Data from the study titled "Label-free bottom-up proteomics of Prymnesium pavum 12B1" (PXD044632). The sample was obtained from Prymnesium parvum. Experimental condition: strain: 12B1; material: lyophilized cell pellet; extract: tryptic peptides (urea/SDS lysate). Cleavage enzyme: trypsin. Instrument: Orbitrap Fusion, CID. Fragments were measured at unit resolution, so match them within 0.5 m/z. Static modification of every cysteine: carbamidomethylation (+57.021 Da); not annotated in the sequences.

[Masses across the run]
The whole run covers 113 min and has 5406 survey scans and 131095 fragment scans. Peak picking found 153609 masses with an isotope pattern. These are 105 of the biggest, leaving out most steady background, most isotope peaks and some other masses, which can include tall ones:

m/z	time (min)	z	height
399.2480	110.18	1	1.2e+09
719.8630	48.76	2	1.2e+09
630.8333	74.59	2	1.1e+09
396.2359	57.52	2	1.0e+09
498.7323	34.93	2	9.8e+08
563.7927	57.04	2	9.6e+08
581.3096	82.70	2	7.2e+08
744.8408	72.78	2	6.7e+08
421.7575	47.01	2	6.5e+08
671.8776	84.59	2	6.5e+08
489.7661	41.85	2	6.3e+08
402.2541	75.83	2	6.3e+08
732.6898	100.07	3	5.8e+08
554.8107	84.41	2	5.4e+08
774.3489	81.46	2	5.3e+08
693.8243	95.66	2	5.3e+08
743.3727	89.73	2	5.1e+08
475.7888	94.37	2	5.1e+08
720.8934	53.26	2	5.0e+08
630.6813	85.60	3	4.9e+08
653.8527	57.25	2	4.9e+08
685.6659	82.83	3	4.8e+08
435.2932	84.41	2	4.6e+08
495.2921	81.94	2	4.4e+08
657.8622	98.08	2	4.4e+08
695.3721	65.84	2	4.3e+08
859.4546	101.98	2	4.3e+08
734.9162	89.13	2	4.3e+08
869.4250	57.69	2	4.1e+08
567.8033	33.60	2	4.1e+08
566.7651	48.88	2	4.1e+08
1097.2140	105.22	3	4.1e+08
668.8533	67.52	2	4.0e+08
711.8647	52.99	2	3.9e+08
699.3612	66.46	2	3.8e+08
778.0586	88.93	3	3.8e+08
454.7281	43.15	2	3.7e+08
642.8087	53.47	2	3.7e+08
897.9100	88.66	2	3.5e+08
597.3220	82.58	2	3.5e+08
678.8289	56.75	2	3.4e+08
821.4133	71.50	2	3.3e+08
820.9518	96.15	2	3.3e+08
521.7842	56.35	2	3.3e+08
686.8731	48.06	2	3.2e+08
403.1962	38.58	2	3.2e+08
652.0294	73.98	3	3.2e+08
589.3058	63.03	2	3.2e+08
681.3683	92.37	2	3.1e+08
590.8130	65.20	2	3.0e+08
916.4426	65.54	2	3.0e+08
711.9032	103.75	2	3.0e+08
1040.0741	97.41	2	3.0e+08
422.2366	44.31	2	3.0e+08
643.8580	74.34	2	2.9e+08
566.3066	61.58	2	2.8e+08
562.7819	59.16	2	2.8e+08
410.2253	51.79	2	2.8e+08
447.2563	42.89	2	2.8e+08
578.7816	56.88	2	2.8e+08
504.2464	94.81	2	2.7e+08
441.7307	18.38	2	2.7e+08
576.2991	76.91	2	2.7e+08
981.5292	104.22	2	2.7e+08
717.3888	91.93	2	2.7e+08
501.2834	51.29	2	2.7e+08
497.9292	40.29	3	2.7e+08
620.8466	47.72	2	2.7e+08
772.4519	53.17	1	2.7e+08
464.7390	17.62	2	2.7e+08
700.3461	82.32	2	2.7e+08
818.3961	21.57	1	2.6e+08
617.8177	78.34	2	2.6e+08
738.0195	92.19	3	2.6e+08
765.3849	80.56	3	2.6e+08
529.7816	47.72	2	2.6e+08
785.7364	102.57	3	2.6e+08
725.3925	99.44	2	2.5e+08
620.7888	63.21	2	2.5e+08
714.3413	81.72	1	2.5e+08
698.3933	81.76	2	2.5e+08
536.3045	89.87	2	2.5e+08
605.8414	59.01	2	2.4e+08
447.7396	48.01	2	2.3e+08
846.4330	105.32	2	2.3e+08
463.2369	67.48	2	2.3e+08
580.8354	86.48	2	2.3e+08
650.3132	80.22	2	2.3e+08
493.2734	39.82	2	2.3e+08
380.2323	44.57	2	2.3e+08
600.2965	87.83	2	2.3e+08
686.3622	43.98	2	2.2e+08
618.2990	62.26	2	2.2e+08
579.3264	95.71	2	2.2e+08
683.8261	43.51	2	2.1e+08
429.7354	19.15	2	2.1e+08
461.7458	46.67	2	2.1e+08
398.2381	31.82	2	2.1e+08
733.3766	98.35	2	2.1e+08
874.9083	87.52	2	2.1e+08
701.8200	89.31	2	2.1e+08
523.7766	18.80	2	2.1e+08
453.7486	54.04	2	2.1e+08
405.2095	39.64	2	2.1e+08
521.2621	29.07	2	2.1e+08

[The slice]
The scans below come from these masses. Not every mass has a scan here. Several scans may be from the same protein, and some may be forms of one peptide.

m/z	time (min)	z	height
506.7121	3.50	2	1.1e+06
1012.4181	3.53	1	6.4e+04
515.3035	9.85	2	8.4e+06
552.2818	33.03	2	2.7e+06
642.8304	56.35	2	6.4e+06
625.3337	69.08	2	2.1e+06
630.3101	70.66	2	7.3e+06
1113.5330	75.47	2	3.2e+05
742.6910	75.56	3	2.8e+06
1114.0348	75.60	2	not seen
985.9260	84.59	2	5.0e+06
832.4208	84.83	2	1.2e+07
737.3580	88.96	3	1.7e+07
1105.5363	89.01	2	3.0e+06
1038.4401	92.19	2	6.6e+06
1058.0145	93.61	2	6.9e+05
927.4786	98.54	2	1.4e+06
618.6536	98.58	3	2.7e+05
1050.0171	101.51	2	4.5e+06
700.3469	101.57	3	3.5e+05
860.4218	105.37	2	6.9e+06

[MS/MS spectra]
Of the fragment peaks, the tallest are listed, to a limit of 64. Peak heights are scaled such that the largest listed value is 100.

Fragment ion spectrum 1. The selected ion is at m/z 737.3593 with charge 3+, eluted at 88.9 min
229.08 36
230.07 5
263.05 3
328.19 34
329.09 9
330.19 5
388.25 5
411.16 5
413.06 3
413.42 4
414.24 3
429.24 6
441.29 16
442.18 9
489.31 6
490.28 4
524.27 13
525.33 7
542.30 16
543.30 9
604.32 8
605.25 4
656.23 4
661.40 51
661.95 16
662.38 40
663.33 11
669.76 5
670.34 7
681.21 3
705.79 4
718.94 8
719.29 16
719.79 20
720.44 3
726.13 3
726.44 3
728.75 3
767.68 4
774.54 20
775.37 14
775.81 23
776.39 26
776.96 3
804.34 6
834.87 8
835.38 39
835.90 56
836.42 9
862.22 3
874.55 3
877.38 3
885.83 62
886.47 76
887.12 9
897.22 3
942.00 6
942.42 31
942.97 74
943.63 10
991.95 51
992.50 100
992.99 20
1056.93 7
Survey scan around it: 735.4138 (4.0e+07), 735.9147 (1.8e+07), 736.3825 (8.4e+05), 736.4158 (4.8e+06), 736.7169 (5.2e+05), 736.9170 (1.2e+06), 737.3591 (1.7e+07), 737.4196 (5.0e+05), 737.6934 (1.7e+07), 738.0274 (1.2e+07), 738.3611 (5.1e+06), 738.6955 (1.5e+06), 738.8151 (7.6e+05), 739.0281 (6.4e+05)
Best match: VEVITPEEHMGDVIGDINSR
Est. probability: 99%
Annotation:
229.08,b2
328.19,b3
441.29,b4
489.31,y4
524.27,b5-H2O
542.30,b5
604.32,y5
605.25,y5 isotope
661.40,y6
719.29,b13++
774.54,y7
775.81,b14++
835.38,y15++
885.83,y16++
942.42,y17++
991.95,y18++

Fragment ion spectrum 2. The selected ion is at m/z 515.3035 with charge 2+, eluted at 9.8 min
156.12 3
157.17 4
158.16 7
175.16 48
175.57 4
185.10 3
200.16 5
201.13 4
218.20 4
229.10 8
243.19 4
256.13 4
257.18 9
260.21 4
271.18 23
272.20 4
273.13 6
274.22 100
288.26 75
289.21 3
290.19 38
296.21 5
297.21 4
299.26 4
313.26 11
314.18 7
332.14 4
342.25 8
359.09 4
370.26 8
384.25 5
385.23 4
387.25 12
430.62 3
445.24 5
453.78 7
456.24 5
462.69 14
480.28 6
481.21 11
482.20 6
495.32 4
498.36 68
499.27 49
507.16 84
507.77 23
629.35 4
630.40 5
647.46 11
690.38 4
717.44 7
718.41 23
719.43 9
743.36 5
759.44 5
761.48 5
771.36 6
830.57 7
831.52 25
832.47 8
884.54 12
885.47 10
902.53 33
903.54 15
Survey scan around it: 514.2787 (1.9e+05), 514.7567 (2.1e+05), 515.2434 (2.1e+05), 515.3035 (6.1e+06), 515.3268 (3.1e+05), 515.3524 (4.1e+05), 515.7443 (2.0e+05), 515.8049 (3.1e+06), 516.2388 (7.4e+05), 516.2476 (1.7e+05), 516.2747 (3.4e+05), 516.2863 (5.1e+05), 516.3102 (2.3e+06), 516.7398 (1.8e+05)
Best match: KAAVEAATLR
Est. probability: 30%
Alternatives: another sequence or form 70%
Annotation:
157.17,y1-H2O
158.16,y1-NH3
175.16,y1
200.16,b2
243.19,a3
257.18,y5-H2O++
271.18,b3
288.26,y2
342.25,a4
370.26,b4
481.21,b5-H2O
507.16,parent-NH3++
759.44,y7
830.57,y8
884.54,y9-NH3

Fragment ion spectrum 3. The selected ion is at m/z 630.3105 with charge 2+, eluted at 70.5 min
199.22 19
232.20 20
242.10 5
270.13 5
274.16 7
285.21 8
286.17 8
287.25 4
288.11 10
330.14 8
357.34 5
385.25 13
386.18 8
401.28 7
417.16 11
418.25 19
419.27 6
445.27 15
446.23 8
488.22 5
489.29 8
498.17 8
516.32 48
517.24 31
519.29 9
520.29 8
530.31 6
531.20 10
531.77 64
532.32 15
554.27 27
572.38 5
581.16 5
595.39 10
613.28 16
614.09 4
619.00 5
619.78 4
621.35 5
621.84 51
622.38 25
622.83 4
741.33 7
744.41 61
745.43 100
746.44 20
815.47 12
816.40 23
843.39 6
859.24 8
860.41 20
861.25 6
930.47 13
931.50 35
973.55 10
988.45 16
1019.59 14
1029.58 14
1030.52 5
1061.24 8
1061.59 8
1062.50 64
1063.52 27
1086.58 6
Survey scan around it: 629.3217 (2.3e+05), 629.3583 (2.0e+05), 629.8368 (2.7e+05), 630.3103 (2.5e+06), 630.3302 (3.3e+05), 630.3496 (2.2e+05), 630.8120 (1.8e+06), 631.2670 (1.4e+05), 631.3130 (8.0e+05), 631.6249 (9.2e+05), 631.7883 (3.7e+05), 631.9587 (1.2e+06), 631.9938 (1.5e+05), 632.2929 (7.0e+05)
Best match: VVMDAPQTWGR
Est. probability: 99%
Annotation:
199.22,b2
232.20,y2
330.14,b3
401.28,y3-NH3
417.16,a4
418.25,y3
419.27,y3 isotope
445.27,b4
516.32,b5
519.29,y4
531.20,y9++
595.39,b6-H2O
613.28,b6
614.09,b6 isotope
621.35,parent-H2O++
741.33,b7
744.41,y6
815.47,y7
930.47,y8
1061.59,y9

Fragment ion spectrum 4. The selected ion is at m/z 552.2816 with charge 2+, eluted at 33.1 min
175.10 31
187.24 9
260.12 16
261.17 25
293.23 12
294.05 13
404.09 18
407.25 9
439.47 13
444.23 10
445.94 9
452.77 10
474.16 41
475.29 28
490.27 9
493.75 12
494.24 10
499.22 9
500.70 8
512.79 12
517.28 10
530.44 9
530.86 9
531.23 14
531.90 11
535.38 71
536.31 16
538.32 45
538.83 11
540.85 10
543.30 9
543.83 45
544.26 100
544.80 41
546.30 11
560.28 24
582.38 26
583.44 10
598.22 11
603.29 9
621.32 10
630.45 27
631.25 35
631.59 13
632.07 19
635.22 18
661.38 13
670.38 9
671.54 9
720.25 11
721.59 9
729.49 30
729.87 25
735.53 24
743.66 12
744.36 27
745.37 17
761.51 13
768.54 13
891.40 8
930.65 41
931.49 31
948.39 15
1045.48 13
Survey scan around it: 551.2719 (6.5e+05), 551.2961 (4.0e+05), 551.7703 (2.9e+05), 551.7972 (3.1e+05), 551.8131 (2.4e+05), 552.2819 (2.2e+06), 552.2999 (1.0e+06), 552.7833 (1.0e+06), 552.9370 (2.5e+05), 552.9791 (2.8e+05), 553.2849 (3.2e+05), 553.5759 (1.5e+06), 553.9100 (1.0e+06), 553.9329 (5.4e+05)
Best match: RGMVGELGER
Est. probability: 95%
Annotation:
175.10,y1
444.23,b4
445.94,y8++
474.16,y4
543.30,parent-H2O++
544.26,parent-NH3++
603.29,y5
630.45,b6

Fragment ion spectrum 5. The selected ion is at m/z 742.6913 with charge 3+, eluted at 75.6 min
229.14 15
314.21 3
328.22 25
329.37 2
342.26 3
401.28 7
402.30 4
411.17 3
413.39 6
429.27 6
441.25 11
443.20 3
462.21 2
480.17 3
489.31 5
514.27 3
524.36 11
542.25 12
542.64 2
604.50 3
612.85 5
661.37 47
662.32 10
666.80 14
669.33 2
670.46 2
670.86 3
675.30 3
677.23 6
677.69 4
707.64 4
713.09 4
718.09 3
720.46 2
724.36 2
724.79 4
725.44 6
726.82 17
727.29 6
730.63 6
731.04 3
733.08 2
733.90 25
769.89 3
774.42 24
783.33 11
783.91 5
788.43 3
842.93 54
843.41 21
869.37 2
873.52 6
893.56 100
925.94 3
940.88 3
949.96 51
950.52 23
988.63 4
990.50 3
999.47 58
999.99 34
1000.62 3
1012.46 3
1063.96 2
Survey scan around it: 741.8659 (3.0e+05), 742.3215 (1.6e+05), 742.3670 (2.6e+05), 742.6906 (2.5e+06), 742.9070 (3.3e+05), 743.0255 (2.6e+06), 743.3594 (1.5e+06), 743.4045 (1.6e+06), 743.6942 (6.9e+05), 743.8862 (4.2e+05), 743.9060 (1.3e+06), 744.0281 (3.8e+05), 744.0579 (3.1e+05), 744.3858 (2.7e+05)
Compared with scan 1, the neutral mass is about 16.00 Da heavier. The peaks in common include scan 1's b2, b3, b4, b5, y4, y6 and y7. Shifted by that mass, divided by the ion's charge: scan 1's b13++ to 726.82, b14++ to 783.33, y15++ to 842.93, y16++ to 893.56, y17++ to 949.96.
Best match: VEVITPEEHM[+15.9949]GDVIGDINSR
Est. probability: 99%
Annotation:
229.14,b2
328.22,b3
441.25,b4
489.31,y4
524.36,b5-H2O
542.25,b5
661.37,y6
662.32,y6 isotope
666.80,y18+++
726.82,b13++
774.42,y7
783.33,b14++
842.93,y15++
873.52,y8
893.56,y16++
925.94,b17++
949.96,y17++
988.63,y9
999.47,y18++

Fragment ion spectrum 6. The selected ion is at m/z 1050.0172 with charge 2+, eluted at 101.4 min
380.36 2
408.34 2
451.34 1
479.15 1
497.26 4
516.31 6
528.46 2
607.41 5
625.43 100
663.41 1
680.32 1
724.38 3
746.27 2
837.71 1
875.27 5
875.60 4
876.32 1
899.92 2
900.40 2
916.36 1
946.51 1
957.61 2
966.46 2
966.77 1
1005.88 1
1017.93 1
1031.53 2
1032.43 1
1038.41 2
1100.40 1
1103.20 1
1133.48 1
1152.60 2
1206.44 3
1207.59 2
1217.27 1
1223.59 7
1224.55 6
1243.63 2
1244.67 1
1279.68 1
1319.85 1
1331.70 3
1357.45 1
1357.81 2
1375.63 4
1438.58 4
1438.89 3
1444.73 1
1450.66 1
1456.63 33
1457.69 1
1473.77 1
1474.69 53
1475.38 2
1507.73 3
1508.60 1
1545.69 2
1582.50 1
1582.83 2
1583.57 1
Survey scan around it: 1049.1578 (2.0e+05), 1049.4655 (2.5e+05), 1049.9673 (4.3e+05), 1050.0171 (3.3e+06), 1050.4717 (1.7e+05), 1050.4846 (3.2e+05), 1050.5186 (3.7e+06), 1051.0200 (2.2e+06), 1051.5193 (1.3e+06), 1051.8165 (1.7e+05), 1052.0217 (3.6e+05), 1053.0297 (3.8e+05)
Best match: ASYTMTLDSYELVPPNVAK
Est. probability: 90%
Annotation:
607.41,y6-H2O
625.43,y6
724.38,y7
966.46,y9
1331.70,y12
1375.63,b12
1456.63,b13-H2O
1457.69,b13-H2O isotope
1474.69,b13

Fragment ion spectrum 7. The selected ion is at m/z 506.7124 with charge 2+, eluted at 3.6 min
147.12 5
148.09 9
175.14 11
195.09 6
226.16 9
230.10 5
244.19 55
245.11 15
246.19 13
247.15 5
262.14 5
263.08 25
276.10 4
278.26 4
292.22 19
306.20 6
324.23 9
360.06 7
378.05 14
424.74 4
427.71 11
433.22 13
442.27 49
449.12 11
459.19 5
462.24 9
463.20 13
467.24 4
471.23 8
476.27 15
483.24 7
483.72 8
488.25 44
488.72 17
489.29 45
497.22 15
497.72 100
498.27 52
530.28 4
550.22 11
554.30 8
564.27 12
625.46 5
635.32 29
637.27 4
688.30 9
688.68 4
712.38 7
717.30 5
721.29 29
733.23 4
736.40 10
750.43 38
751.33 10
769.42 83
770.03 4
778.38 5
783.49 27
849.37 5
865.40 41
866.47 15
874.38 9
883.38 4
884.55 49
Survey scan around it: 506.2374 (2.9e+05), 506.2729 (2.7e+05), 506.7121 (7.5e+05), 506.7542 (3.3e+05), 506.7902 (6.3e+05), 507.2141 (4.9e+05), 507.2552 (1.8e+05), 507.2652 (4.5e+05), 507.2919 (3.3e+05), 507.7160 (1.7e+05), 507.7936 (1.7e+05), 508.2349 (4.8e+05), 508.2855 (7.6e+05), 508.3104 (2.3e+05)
Best match: YKGNTADDE
Est. probability: 99%
Annotation:
148.09,y1
263.08,y2
292.22,b2
360.06,y3-H2O
378.05,y3
433.22,b8++
449.12,y4
463.20,b4
497.72,parent-H2O++
550.22,y5
564.27,b5
635.32,b6
721.29,y7
733.23,b7-NH3
750.43,b7
751.33,b7 isotope
849.37,y8
865.40,b8
866.47,b8 isotope

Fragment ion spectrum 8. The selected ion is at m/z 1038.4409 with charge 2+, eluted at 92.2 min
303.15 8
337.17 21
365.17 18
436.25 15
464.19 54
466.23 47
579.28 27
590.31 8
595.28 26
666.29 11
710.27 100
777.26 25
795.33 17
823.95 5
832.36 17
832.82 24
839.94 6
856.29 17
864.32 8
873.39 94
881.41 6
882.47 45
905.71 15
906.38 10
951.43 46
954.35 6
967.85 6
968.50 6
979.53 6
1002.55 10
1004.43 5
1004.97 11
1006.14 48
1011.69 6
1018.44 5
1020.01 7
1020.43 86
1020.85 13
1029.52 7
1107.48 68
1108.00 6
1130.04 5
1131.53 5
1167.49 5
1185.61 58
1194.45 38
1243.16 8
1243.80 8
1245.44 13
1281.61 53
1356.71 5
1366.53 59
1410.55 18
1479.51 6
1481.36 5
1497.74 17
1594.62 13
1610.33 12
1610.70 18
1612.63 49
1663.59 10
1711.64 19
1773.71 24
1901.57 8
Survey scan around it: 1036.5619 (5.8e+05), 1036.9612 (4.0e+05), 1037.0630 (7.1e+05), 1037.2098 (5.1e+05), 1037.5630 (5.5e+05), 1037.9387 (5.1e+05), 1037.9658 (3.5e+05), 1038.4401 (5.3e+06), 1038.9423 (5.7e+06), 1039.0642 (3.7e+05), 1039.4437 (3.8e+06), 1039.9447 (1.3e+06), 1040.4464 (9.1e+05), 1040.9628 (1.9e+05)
Best match: TYFPDDCIDQTEAWGTR as its M+1 isotope
Est. probability: 35%
Alternatives: another sequence or form 65%
Annotation:
590.31,y5
832.82,y14++
881.41,b7-H2O
905.71,y15++
1356.71,b11
1663.59,y14

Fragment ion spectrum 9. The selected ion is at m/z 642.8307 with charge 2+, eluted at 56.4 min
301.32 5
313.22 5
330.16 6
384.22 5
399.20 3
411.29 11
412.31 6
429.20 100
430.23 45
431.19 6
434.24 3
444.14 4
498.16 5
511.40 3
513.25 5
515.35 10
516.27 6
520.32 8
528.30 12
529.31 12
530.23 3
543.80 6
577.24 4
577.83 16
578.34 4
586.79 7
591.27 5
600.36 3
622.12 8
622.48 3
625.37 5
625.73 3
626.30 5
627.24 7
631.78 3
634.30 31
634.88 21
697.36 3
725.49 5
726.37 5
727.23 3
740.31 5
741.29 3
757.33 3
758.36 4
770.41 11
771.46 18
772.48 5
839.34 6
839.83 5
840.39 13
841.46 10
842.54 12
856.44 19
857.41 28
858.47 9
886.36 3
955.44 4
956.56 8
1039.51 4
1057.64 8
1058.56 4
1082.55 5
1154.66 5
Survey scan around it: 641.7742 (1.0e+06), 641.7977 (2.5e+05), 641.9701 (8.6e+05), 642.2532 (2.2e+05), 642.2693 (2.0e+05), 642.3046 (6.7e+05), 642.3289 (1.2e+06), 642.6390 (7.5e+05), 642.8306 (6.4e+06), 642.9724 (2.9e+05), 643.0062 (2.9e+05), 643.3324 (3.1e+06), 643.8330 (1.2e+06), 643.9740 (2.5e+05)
Best match: MPTNAELVPGAGK
Est. probability: 99%
Annotation:
330.16,b3
411.29,y5-H2O
429.20,y5
444.14,b4
498.16,b5-NH3
515.35,b5
528.30,y6
626.30,b6-H2O
627.24,b6-NH3
634.30,parent-H2O++
740.31,b7-NH3
757.33,b7
770.41,y8
839.34,b8-NH3
841.46,y9
856.44,b8
955.44,y10
1039.51,y11-NH3

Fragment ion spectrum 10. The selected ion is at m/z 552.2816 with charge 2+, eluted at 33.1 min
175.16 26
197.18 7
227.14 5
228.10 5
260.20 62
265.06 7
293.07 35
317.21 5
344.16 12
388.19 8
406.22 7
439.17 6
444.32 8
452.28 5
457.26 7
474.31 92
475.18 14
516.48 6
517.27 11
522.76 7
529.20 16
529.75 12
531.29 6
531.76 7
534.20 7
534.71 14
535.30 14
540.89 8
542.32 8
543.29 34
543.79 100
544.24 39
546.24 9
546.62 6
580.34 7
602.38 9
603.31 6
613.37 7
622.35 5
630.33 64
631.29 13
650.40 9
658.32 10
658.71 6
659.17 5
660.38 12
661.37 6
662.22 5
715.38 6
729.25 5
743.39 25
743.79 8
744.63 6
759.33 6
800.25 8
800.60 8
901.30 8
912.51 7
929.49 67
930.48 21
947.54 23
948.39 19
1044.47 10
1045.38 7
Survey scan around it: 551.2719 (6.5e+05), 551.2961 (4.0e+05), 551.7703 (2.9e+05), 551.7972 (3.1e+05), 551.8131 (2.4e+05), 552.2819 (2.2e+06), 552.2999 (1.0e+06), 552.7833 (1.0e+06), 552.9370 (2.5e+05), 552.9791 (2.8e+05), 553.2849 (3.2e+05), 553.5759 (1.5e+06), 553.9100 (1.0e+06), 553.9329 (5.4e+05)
The same precursor as scan 4 and at about the same time. Recurring here: that scan's b4, b6, y1 and y4.
Best match: RGMVGELGER
Est. probability: 99%
Annotation:
175.16,y1
197.18,b2-NH3
317.21,a3
344.16,y3-NH3
444.32,b4
457.26,y4-NH3
474.31,y4
475.18,y4 isotope
543.29,parent-H2O++
544.24,parent-NH3++
602.38,a6
613.37,b6-NH3
630.33,b6
631.29,b6 isotope
660.38,y6
661.37,y6 isotope
743.39,b7
800.60,b8
912.51,b9-NH3
929.49,b9
947.54,y9

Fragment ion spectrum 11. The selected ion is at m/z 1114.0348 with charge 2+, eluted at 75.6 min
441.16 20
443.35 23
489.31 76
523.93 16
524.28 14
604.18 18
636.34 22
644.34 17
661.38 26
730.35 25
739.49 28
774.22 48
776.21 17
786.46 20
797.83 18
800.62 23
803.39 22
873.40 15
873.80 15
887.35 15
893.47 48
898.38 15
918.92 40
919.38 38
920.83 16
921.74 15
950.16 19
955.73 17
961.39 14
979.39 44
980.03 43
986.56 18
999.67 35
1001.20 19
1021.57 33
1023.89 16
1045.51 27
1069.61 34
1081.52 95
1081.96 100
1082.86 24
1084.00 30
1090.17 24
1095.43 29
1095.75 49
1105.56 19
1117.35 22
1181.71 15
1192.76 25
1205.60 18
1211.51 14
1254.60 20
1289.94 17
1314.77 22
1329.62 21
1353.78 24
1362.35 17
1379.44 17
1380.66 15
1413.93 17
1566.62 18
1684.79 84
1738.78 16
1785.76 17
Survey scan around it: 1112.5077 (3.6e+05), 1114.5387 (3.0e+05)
Best match: VEVITPEEHM[+15.9949]GDVIGDINSR as its M+1 isotope
Est. probability: 99%
Annotation:
441.16,b4
489.31,y4
524.28,b5-H2O
604.18,y5
644.34,y6-NH3
661.38,y6
774.22,y7
873.40,y8
893.47,y16++
950.16,y17++
999.67,y18++
1045.51,y10
1181.71,b10
1192.76,y11
1329.62,y12
1353.78,b12
1684.79,y15
1785.76,y16

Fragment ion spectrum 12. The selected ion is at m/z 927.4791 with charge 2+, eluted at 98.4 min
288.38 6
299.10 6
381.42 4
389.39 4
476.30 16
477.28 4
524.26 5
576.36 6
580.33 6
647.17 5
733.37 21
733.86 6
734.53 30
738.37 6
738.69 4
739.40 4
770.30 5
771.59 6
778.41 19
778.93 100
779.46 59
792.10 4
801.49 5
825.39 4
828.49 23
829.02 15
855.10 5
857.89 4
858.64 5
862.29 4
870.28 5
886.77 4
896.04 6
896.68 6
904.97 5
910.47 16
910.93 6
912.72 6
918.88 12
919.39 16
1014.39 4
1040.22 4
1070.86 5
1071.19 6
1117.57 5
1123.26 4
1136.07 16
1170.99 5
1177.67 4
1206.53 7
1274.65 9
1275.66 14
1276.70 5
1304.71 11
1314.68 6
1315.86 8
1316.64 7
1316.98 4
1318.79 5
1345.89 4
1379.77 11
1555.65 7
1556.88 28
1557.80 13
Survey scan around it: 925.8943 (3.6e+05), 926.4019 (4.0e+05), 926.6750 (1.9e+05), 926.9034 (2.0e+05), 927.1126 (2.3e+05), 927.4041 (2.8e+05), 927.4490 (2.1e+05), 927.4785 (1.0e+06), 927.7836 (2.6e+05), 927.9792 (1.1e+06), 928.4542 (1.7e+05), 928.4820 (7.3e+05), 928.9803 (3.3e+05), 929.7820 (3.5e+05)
Best match: AQVPLANM[+15.9949]FQYVSTLR
Est. probability: 90%
Annotation:
299.10,b3
476.30,y4
477.28,y4 isotope
580.33,b6
738.37,y6
778.41,y13++
919.39,parent-NH3++
1274.65,y10

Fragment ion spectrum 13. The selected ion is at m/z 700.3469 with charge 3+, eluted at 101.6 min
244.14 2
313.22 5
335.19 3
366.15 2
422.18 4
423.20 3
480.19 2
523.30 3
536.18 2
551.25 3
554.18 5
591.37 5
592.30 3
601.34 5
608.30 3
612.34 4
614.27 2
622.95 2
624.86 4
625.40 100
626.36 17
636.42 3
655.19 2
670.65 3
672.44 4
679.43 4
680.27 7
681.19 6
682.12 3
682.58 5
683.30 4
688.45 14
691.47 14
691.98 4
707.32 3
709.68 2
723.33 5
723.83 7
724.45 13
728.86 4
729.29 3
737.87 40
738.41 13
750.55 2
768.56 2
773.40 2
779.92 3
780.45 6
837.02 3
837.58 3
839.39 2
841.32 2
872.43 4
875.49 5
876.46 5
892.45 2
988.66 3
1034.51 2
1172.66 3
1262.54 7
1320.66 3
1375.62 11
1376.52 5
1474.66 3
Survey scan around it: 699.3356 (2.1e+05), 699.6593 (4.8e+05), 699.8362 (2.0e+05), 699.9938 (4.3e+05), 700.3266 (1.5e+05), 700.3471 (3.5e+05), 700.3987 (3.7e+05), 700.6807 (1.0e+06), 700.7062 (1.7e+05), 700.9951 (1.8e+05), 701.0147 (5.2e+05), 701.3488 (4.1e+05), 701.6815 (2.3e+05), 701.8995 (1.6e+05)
Same neutral mass as scan 6, in a different charge state and at about the same time. The peaks in common include scan 6's b12, b13, y6 and y7.
Best match: ASYTMTLDSYELVPPNVAK
Est. probability: 90%
Annotation:
313.22,y6++
536.18,b5-H2O
554.18,b5
608.30,y6-NH3
625.40,y6
626.36,y6 isotope
655.19,b6
688.45,b12++
724.45,y7
728.86,b13-H2O++
737.87,b13++
773.40,y14++
837.58,y8
1262.54,b11
1375.62,b12
1376.52,b12 isotope
1474.66,b13

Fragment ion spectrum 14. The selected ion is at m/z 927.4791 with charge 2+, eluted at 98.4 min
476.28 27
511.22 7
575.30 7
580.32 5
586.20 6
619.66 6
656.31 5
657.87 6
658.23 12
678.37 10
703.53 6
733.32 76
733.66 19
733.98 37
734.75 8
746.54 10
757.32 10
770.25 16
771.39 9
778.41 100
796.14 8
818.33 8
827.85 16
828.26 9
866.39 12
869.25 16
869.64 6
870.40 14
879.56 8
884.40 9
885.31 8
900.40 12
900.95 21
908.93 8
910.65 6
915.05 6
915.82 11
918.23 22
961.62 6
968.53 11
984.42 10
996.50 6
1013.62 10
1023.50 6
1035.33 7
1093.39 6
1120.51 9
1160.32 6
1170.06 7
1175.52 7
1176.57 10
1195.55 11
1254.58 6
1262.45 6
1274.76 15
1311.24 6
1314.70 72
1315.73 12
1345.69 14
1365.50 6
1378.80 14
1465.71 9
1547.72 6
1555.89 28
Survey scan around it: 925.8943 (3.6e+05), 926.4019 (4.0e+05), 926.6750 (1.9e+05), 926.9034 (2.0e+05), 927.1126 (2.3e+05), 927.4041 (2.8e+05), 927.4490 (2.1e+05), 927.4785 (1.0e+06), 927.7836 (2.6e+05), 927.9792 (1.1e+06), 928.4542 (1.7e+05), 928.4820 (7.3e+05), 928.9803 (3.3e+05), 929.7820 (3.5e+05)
The same precursor as scan 12 and at about the same time. Recurring here: scan 12's b6, y4, y10 and y13++.
Best match: AQVPLANM[+15.9949]FQYVSTLR
Est. probability: 99%
Annotation:
476.28,y4
575.30,y5
580.32,b6
778.41,y13++
828.26,y14++
866.39,y7
996.50,y8-NH3
1013.62,y8
1274.76,y10
1345.69,y11
1378.80,b12
1465.71,b13
1555.89,y13

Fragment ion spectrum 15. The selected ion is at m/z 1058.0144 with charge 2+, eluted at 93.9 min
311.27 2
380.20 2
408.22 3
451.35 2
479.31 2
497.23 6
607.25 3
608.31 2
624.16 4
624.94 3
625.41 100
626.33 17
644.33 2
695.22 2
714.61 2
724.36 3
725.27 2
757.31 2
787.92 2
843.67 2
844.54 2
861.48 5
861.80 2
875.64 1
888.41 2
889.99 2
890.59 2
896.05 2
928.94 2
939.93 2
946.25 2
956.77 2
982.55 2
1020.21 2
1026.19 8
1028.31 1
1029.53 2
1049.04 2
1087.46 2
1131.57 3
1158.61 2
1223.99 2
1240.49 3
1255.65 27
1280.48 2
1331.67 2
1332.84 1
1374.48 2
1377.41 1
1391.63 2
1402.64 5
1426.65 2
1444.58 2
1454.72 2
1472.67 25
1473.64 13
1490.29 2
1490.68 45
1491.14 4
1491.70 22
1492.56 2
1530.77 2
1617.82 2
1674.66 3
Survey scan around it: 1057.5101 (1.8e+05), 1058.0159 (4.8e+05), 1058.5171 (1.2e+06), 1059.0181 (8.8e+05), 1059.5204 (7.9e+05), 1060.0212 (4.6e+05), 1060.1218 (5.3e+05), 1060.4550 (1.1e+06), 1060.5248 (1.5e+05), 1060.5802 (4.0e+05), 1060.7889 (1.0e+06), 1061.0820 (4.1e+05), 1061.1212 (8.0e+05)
Compared with scan 6, this peptide measures about 15.99 Da heavier. Recurring here: that scan's y6, y7 and y12. Moved by the same mass: that scan's b12 to 1391.63, b13 to 1490.68.
Best match: ASYTM[+15.9949]TLDSYELVPPNVAK
Est. probability: 60%
Alternatives: another sequence or form 40%
Annotation:
607.25,y6-H2O
625.41,y6
626.33,y6 isotope
724.36,y7
725.27,y7 isotope
1131.57,b10-H2O
1331.67,y12
1332.84,y12 isotope
1391.63,b12
1426.65,y13-H2O
1472.67,b13-H2O
1473.64,b13-H2O isotope
1490.68,b13
1674.66,y15-H2O

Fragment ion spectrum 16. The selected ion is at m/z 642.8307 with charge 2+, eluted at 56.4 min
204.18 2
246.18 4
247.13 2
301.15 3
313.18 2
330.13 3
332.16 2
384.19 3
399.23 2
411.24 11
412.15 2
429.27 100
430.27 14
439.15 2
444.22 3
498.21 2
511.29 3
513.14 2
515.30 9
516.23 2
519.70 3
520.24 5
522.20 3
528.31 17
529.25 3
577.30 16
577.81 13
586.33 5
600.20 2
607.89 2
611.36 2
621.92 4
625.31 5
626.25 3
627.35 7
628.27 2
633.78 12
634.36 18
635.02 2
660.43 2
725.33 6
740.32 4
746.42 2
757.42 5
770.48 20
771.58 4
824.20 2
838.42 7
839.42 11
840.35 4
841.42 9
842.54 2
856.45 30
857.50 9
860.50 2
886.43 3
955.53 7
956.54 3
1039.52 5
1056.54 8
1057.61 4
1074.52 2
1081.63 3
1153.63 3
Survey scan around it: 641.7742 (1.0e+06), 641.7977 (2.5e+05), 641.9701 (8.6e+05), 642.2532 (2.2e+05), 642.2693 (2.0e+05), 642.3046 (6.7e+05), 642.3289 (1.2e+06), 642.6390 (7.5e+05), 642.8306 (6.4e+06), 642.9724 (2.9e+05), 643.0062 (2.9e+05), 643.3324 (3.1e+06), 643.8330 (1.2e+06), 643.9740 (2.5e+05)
The same precursor as scan 9 and at about the same time. Shared peaks include scan 9's b5, b7, b8, y5, y6, y8, y9 and y10.
Best match: MPTNAELVPGAGK
Est. probability: 99%
Annotation:
204.18,y2
330.13,b3
332.16,y4
411.24,y5-H2O
429.27,y5
430.27,y5 isotope
444.22,b4
498.21,b5-NH3
511.29,y6-NH3
515.30,b5
516.23,b5 isotope
528.31,y6
529.25,y6 isotope
577.30,y12++
627.35,b6-NH3
628.27,b6-NH3 isotope
633.78,parent-H2O++
740.32,b7-NH3
757.42,b7
770.48,y8
771.58,y8 isotope
838.42,b8-H2O
839.42,b8-NH3
840.35,b8-NH3 isotope
841.42,y9
842.54,y9 isotope
856.45,b8
857.50,b8 isotope
955.53,y10
956.54,y10 isotope
1039.52,y11-NH3
1056.54,y11
1057.61,y11 isotope
1081.63,b11
1153.63,y12

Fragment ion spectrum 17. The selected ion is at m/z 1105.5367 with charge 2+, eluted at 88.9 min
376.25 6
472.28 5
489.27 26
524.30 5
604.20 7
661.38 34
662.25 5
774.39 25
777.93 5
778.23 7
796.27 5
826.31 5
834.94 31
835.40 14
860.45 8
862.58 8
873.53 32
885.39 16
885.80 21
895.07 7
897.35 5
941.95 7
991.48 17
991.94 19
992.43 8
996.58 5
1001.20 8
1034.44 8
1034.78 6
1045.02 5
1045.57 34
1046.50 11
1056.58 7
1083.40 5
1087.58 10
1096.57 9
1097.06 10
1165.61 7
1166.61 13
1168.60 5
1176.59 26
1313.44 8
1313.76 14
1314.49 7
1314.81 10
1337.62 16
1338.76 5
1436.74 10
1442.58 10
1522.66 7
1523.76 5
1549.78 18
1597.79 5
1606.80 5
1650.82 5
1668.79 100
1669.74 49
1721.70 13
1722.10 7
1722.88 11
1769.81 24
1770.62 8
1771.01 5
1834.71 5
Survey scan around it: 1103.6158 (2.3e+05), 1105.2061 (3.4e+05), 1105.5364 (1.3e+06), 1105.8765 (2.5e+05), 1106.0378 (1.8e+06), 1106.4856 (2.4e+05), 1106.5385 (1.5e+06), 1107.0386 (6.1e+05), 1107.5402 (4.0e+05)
The same neutral mass as scan 1, in a different charge state and at about the same time. The peaks in common include scan 1's y4, y5, y6, y7, y15++, y16++, y17++ and y18++.
Best match: VEVITPEEHMGDVIGDINSR
Est. probability: 99%
Annotation:
376.25,y3
472.28,y4-NH3
489.27,y4
524.30,b5-H2O
604.20,y5
661.38,y6
662.25,y6 isotope
774.39,y7
834.94,y15++
873.53,y8
885.80,y16++
897.35,b8
941.95,y17++
991.94,y18++
1034.44,b9
1045.57,y10
1046.50,y10 isotope
1096.57,parent-H2O++
1165.61,b10
1176.59,y11
1313.76,y12
1337.62,b12
1338.76,b12 isotope
1436.74,b13
1442.58,y13
1549.78,b14
1606.80,b15
1650.82,y15-H2O
1668.79,y15
1669.74,y15 isotope
1721.70,b16
1769.81,y16
1770.62,y16 isotope

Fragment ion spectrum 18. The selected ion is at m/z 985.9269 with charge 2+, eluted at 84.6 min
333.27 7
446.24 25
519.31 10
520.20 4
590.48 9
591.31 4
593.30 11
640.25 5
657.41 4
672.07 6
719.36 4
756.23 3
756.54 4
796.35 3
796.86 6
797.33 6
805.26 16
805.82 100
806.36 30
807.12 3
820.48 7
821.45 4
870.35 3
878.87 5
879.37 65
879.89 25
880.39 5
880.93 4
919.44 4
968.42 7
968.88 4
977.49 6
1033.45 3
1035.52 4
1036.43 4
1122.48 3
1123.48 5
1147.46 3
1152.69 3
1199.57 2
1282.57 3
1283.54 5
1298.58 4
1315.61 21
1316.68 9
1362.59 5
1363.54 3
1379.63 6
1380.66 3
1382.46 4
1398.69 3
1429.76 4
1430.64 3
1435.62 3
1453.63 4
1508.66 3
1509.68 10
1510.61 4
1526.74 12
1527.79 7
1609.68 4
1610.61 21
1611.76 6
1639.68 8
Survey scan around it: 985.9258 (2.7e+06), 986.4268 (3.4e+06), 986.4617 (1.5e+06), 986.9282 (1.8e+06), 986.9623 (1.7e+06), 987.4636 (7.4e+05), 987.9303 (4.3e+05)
Best match: TLFPDDCSSQTEAWGTR
Est. probability: 90%
Annotation:
333.27,y3
519.31,y4
520.20,y4 isotope
590.48,y5
591.31,y5 isotope
719.36,y6
805.82,y14++
820.48,y7
879.37,y15++
1035.52,y9
1122.48,y10
1282.57,y11
1379.63,y12-H2O
1435.62,b13-NH3
1609.68,y14
1610.61,a14

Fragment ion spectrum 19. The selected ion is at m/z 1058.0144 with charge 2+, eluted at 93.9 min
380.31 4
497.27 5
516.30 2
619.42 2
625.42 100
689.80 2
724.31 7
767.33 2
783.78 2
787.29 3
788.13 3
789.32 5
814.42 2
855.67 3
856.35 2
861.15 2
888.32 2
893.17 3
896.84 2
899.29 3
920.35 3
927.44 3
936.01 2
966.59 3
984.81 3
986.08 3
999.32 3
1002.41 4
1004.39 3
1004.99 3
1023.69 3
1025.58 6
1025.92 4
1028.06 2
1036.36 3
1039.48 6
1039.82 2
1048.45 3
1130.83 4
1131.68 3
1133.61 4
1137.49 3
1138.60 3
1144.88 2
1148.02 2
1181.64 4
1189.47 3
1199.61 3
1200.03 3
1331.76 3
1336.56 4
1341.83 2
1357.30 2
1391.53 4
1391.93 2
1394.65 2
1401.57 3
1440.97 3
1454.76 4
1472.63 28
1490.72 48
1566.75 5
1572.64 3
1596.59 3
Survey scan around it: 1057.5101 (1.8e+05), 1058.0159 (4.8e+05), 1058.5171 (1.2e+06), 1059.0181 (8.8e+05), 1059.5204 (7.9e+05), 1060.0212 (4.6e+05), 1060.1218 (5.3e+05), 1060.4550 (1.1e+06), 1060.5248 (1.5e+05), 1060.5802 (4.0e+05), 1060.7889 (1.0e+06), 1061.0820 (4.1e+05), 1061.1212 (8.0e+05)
Compared with scan 6, this peptide measures about 15.99 Da heavier. Recurring here: scan 6's y6, y7, y9 and y12. Moved by the same mass: scan 6's b12 to 1391.53, b13 to 1490.72.
Best match: ASYTM[+15.9949]TLDSYELVPPNVAK
Est. probability: 90%
Annotation:
625.42,y6
724.31,y7
899.29,b8
966.59,y9
1199.61,y11-NH3
1331.76,y12
1391.53,b12
1472.63,b13-H2O
1490.72,b13

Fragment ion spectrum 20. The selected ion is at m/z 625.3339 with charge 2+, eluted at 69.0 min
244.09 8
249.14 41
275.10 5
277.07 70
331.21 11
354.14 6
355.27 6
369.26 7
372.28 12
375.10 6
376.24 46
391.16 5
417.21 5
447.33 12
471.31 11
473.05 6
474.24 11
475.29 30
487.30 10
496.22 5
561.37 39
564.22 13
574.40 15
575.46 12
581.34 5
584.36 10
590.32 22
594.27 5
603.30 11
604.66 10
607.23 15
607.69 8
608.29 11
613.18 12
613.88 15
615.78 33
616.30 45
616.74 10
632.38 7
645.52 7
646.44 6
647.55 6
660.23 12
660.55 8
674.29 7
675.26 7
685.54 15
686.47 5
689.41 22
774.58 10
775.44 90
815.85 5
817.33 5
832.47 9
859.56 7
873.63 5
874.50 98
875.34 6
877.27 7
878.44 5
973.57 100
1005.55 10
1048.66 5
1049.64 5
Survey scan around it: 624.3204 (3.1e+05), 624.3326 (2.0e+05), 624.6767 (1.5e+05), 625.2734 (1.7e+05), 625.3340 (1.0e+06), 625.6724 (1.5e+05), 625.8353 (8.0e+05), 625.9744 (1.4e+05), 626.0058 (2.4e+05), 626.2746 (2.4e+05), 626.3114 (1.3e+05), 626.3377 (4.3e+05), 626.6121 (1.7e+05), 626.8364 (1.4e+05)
Best match: YLVVDVPSTEK
Est. probability: 99%
Annotation:
249.14,a2
277.07,b2
376.24,b3
447.33,a4
475.29,b4
487.30,y9++
561.37,y5
590.32,b5
616.30,parent-H2O++
660.23,y6
689.41,b6
775.44,y7
873.63,b8
874.50,y8
875.34,y8 isotope
973.57,y9

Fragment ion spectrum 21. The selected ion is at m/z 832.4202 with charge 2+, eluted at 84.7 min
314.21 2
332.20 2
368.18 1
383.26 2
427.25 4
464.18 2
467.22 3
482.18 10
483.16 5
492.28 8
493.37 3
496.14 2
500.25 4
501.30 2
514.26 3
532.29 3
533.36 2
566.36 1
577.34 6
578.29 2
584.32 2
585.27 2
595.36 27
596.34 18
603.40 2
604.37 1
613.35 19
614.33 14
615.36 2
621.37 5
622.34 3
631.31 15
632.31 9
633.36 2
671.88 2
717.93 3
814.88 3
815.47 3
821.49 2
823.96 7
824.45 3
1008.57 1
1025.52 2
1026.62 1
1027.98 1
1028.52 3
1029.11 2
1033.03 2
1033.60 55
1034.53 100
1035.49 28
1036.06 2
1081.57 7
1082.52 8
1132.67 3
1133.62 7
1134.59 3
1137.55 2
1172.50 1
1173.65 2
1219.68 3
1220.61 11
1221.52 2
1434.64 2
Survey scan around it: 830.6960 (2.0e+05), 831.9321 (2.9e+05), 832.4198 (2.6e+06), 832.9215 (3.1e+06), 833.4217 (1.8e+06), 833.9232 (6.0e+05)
Best match: TETLSVPDTVEPTFK
Est. probability: 99%
Annotation:
314.21,b3-H2O
332.20,b3
427.25,b4-H2O
492.28,y4
493.37,y4 isotope
514.26,b5-H2O
532.29,b5
613.35,b6-H2O
621.37,y5
631.31,b6
815.47,a8
1033.60,y9
1132.67,y10
1219.68,y11

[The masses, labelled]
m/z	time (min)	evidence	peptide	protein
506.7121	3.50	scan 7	YKGNTADDE	Elongation factor G, mitochondrial (A0AB34JSS2)
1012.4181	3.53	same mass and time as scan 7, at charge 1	YKGNTADDE	Elongation factor G, mitochondrial (A0AB34JSS2)
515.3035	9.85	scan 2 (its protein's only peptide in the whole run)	KAAVEAATLR (only a guess)	Chromo domain-containing protein (A0AB34IUA8), if the peptide is right (rests on one peptide)
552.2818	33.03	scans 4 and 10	RGMVGELGER	Elongation factor G, mitochondrial (A0AB34JSS2)
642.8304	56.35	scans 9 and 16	MPTNAELVPGAGK	Bicarbonate transporter-like transmembrane domain-containing protein (A0AB34J504)
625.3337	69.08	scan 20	YLVVDVPSTEK	Bicarbonate transporter-like transmembrane domain-containing protein (A0AB34J504)
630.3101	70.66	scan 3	VVMDAPQTWGR	Bicarbonate transporter-like transmembrane domain-containing protein (A0AB34J504)
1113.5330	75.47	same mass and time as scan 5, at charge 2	VEVITPEEHM[+15.9949]GDVIGDINSR	Elongation factor G, mitochondrial (A0AB34JSS2)
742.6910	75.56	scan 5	VEVITPEEHM[+15.9949]GDVIGDINSR	Elongation factor G, mitochondrial (A0AB34JSS2)
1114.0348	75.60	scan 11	VEVITPEEHM[+15.9949]GDVIGDINSR as its M+1 isotope	Elongation factor G, mitochondrial (A0AB34JSS2)
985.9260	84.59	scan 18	TLFPDDCSSQTEAWGTR	Bicarbonate transporter-like transmembrane domain-containing protein (A0AB34J504)
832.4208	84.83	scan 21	TETLSVPDTVEPTFK	Bicarbonate transporter-like transmembrane domain-containing protein (A0AB34J504)
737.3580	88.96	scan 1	VEVITPEEHMGDVIGDINSR	Elongation factor G, mitochondrial (A0AB34JSS2)
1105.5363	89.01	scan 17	VEVITPEEHMGDVIGDINSR	Elongation factor G, mitochondrial (A0AB34JSS2)
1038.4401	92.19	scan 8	TYFPDDCIDQTEAWGTR as its M+1 isotope (only a guess)	a variant or close relative of Bicarbonate transporter-like transmembrane domain-containing protein (A0AB34J504), if the peptide is right
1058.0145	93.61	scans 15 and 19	ASYTM[+15.9949]TLDSYELVPPNVAK	Elongation factor G, mitochondrial (A0AB34JSS2)
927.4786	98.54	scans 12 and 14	AQVPLANM[+15.9949]FQYVSTLR	Elongation factor G, mitochondrial (A0AB34JSS2)
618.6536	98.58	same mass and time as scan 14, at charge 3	AQVPLANM[+15.9949]FQYVSTLR	Elongation factor G, mitochondrial (A0AB34JSS2)
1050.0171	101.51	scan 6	ASYTMTLDSYELVPPNVAK	Elongation factor G, mitochondrial (A0AB34JSS2)
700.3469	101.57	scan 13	ASYTMTLDSYELVPPNVAK	Elongation factor G, mitochondrial (A0AB34JSS2)
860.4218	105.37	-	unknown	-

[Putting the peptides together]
- Scans 1, 4, 5, 6, 7, 10, 11, 12, 13, 14, 17 and 19: 5 peptides of Elongation factor G, mitochondrial (AB1Y20_018952, A0AB34JSS2). These scans cover residues 648-677, 685-700, 707-725 and 731-739 of its 739 residues. Scan 15 may belong here too.
- Scans 3, 9, 16, 18, 20 and 21: 5 peptides of Bicarbonate transporter-like transmembrane domain-containing protein (AB1Y20_003561, A0AB34J504). These scans cover residues 18-41, 293-307, 315-331 and 588-598 of its 606 residues. Scan 8 may belong here too.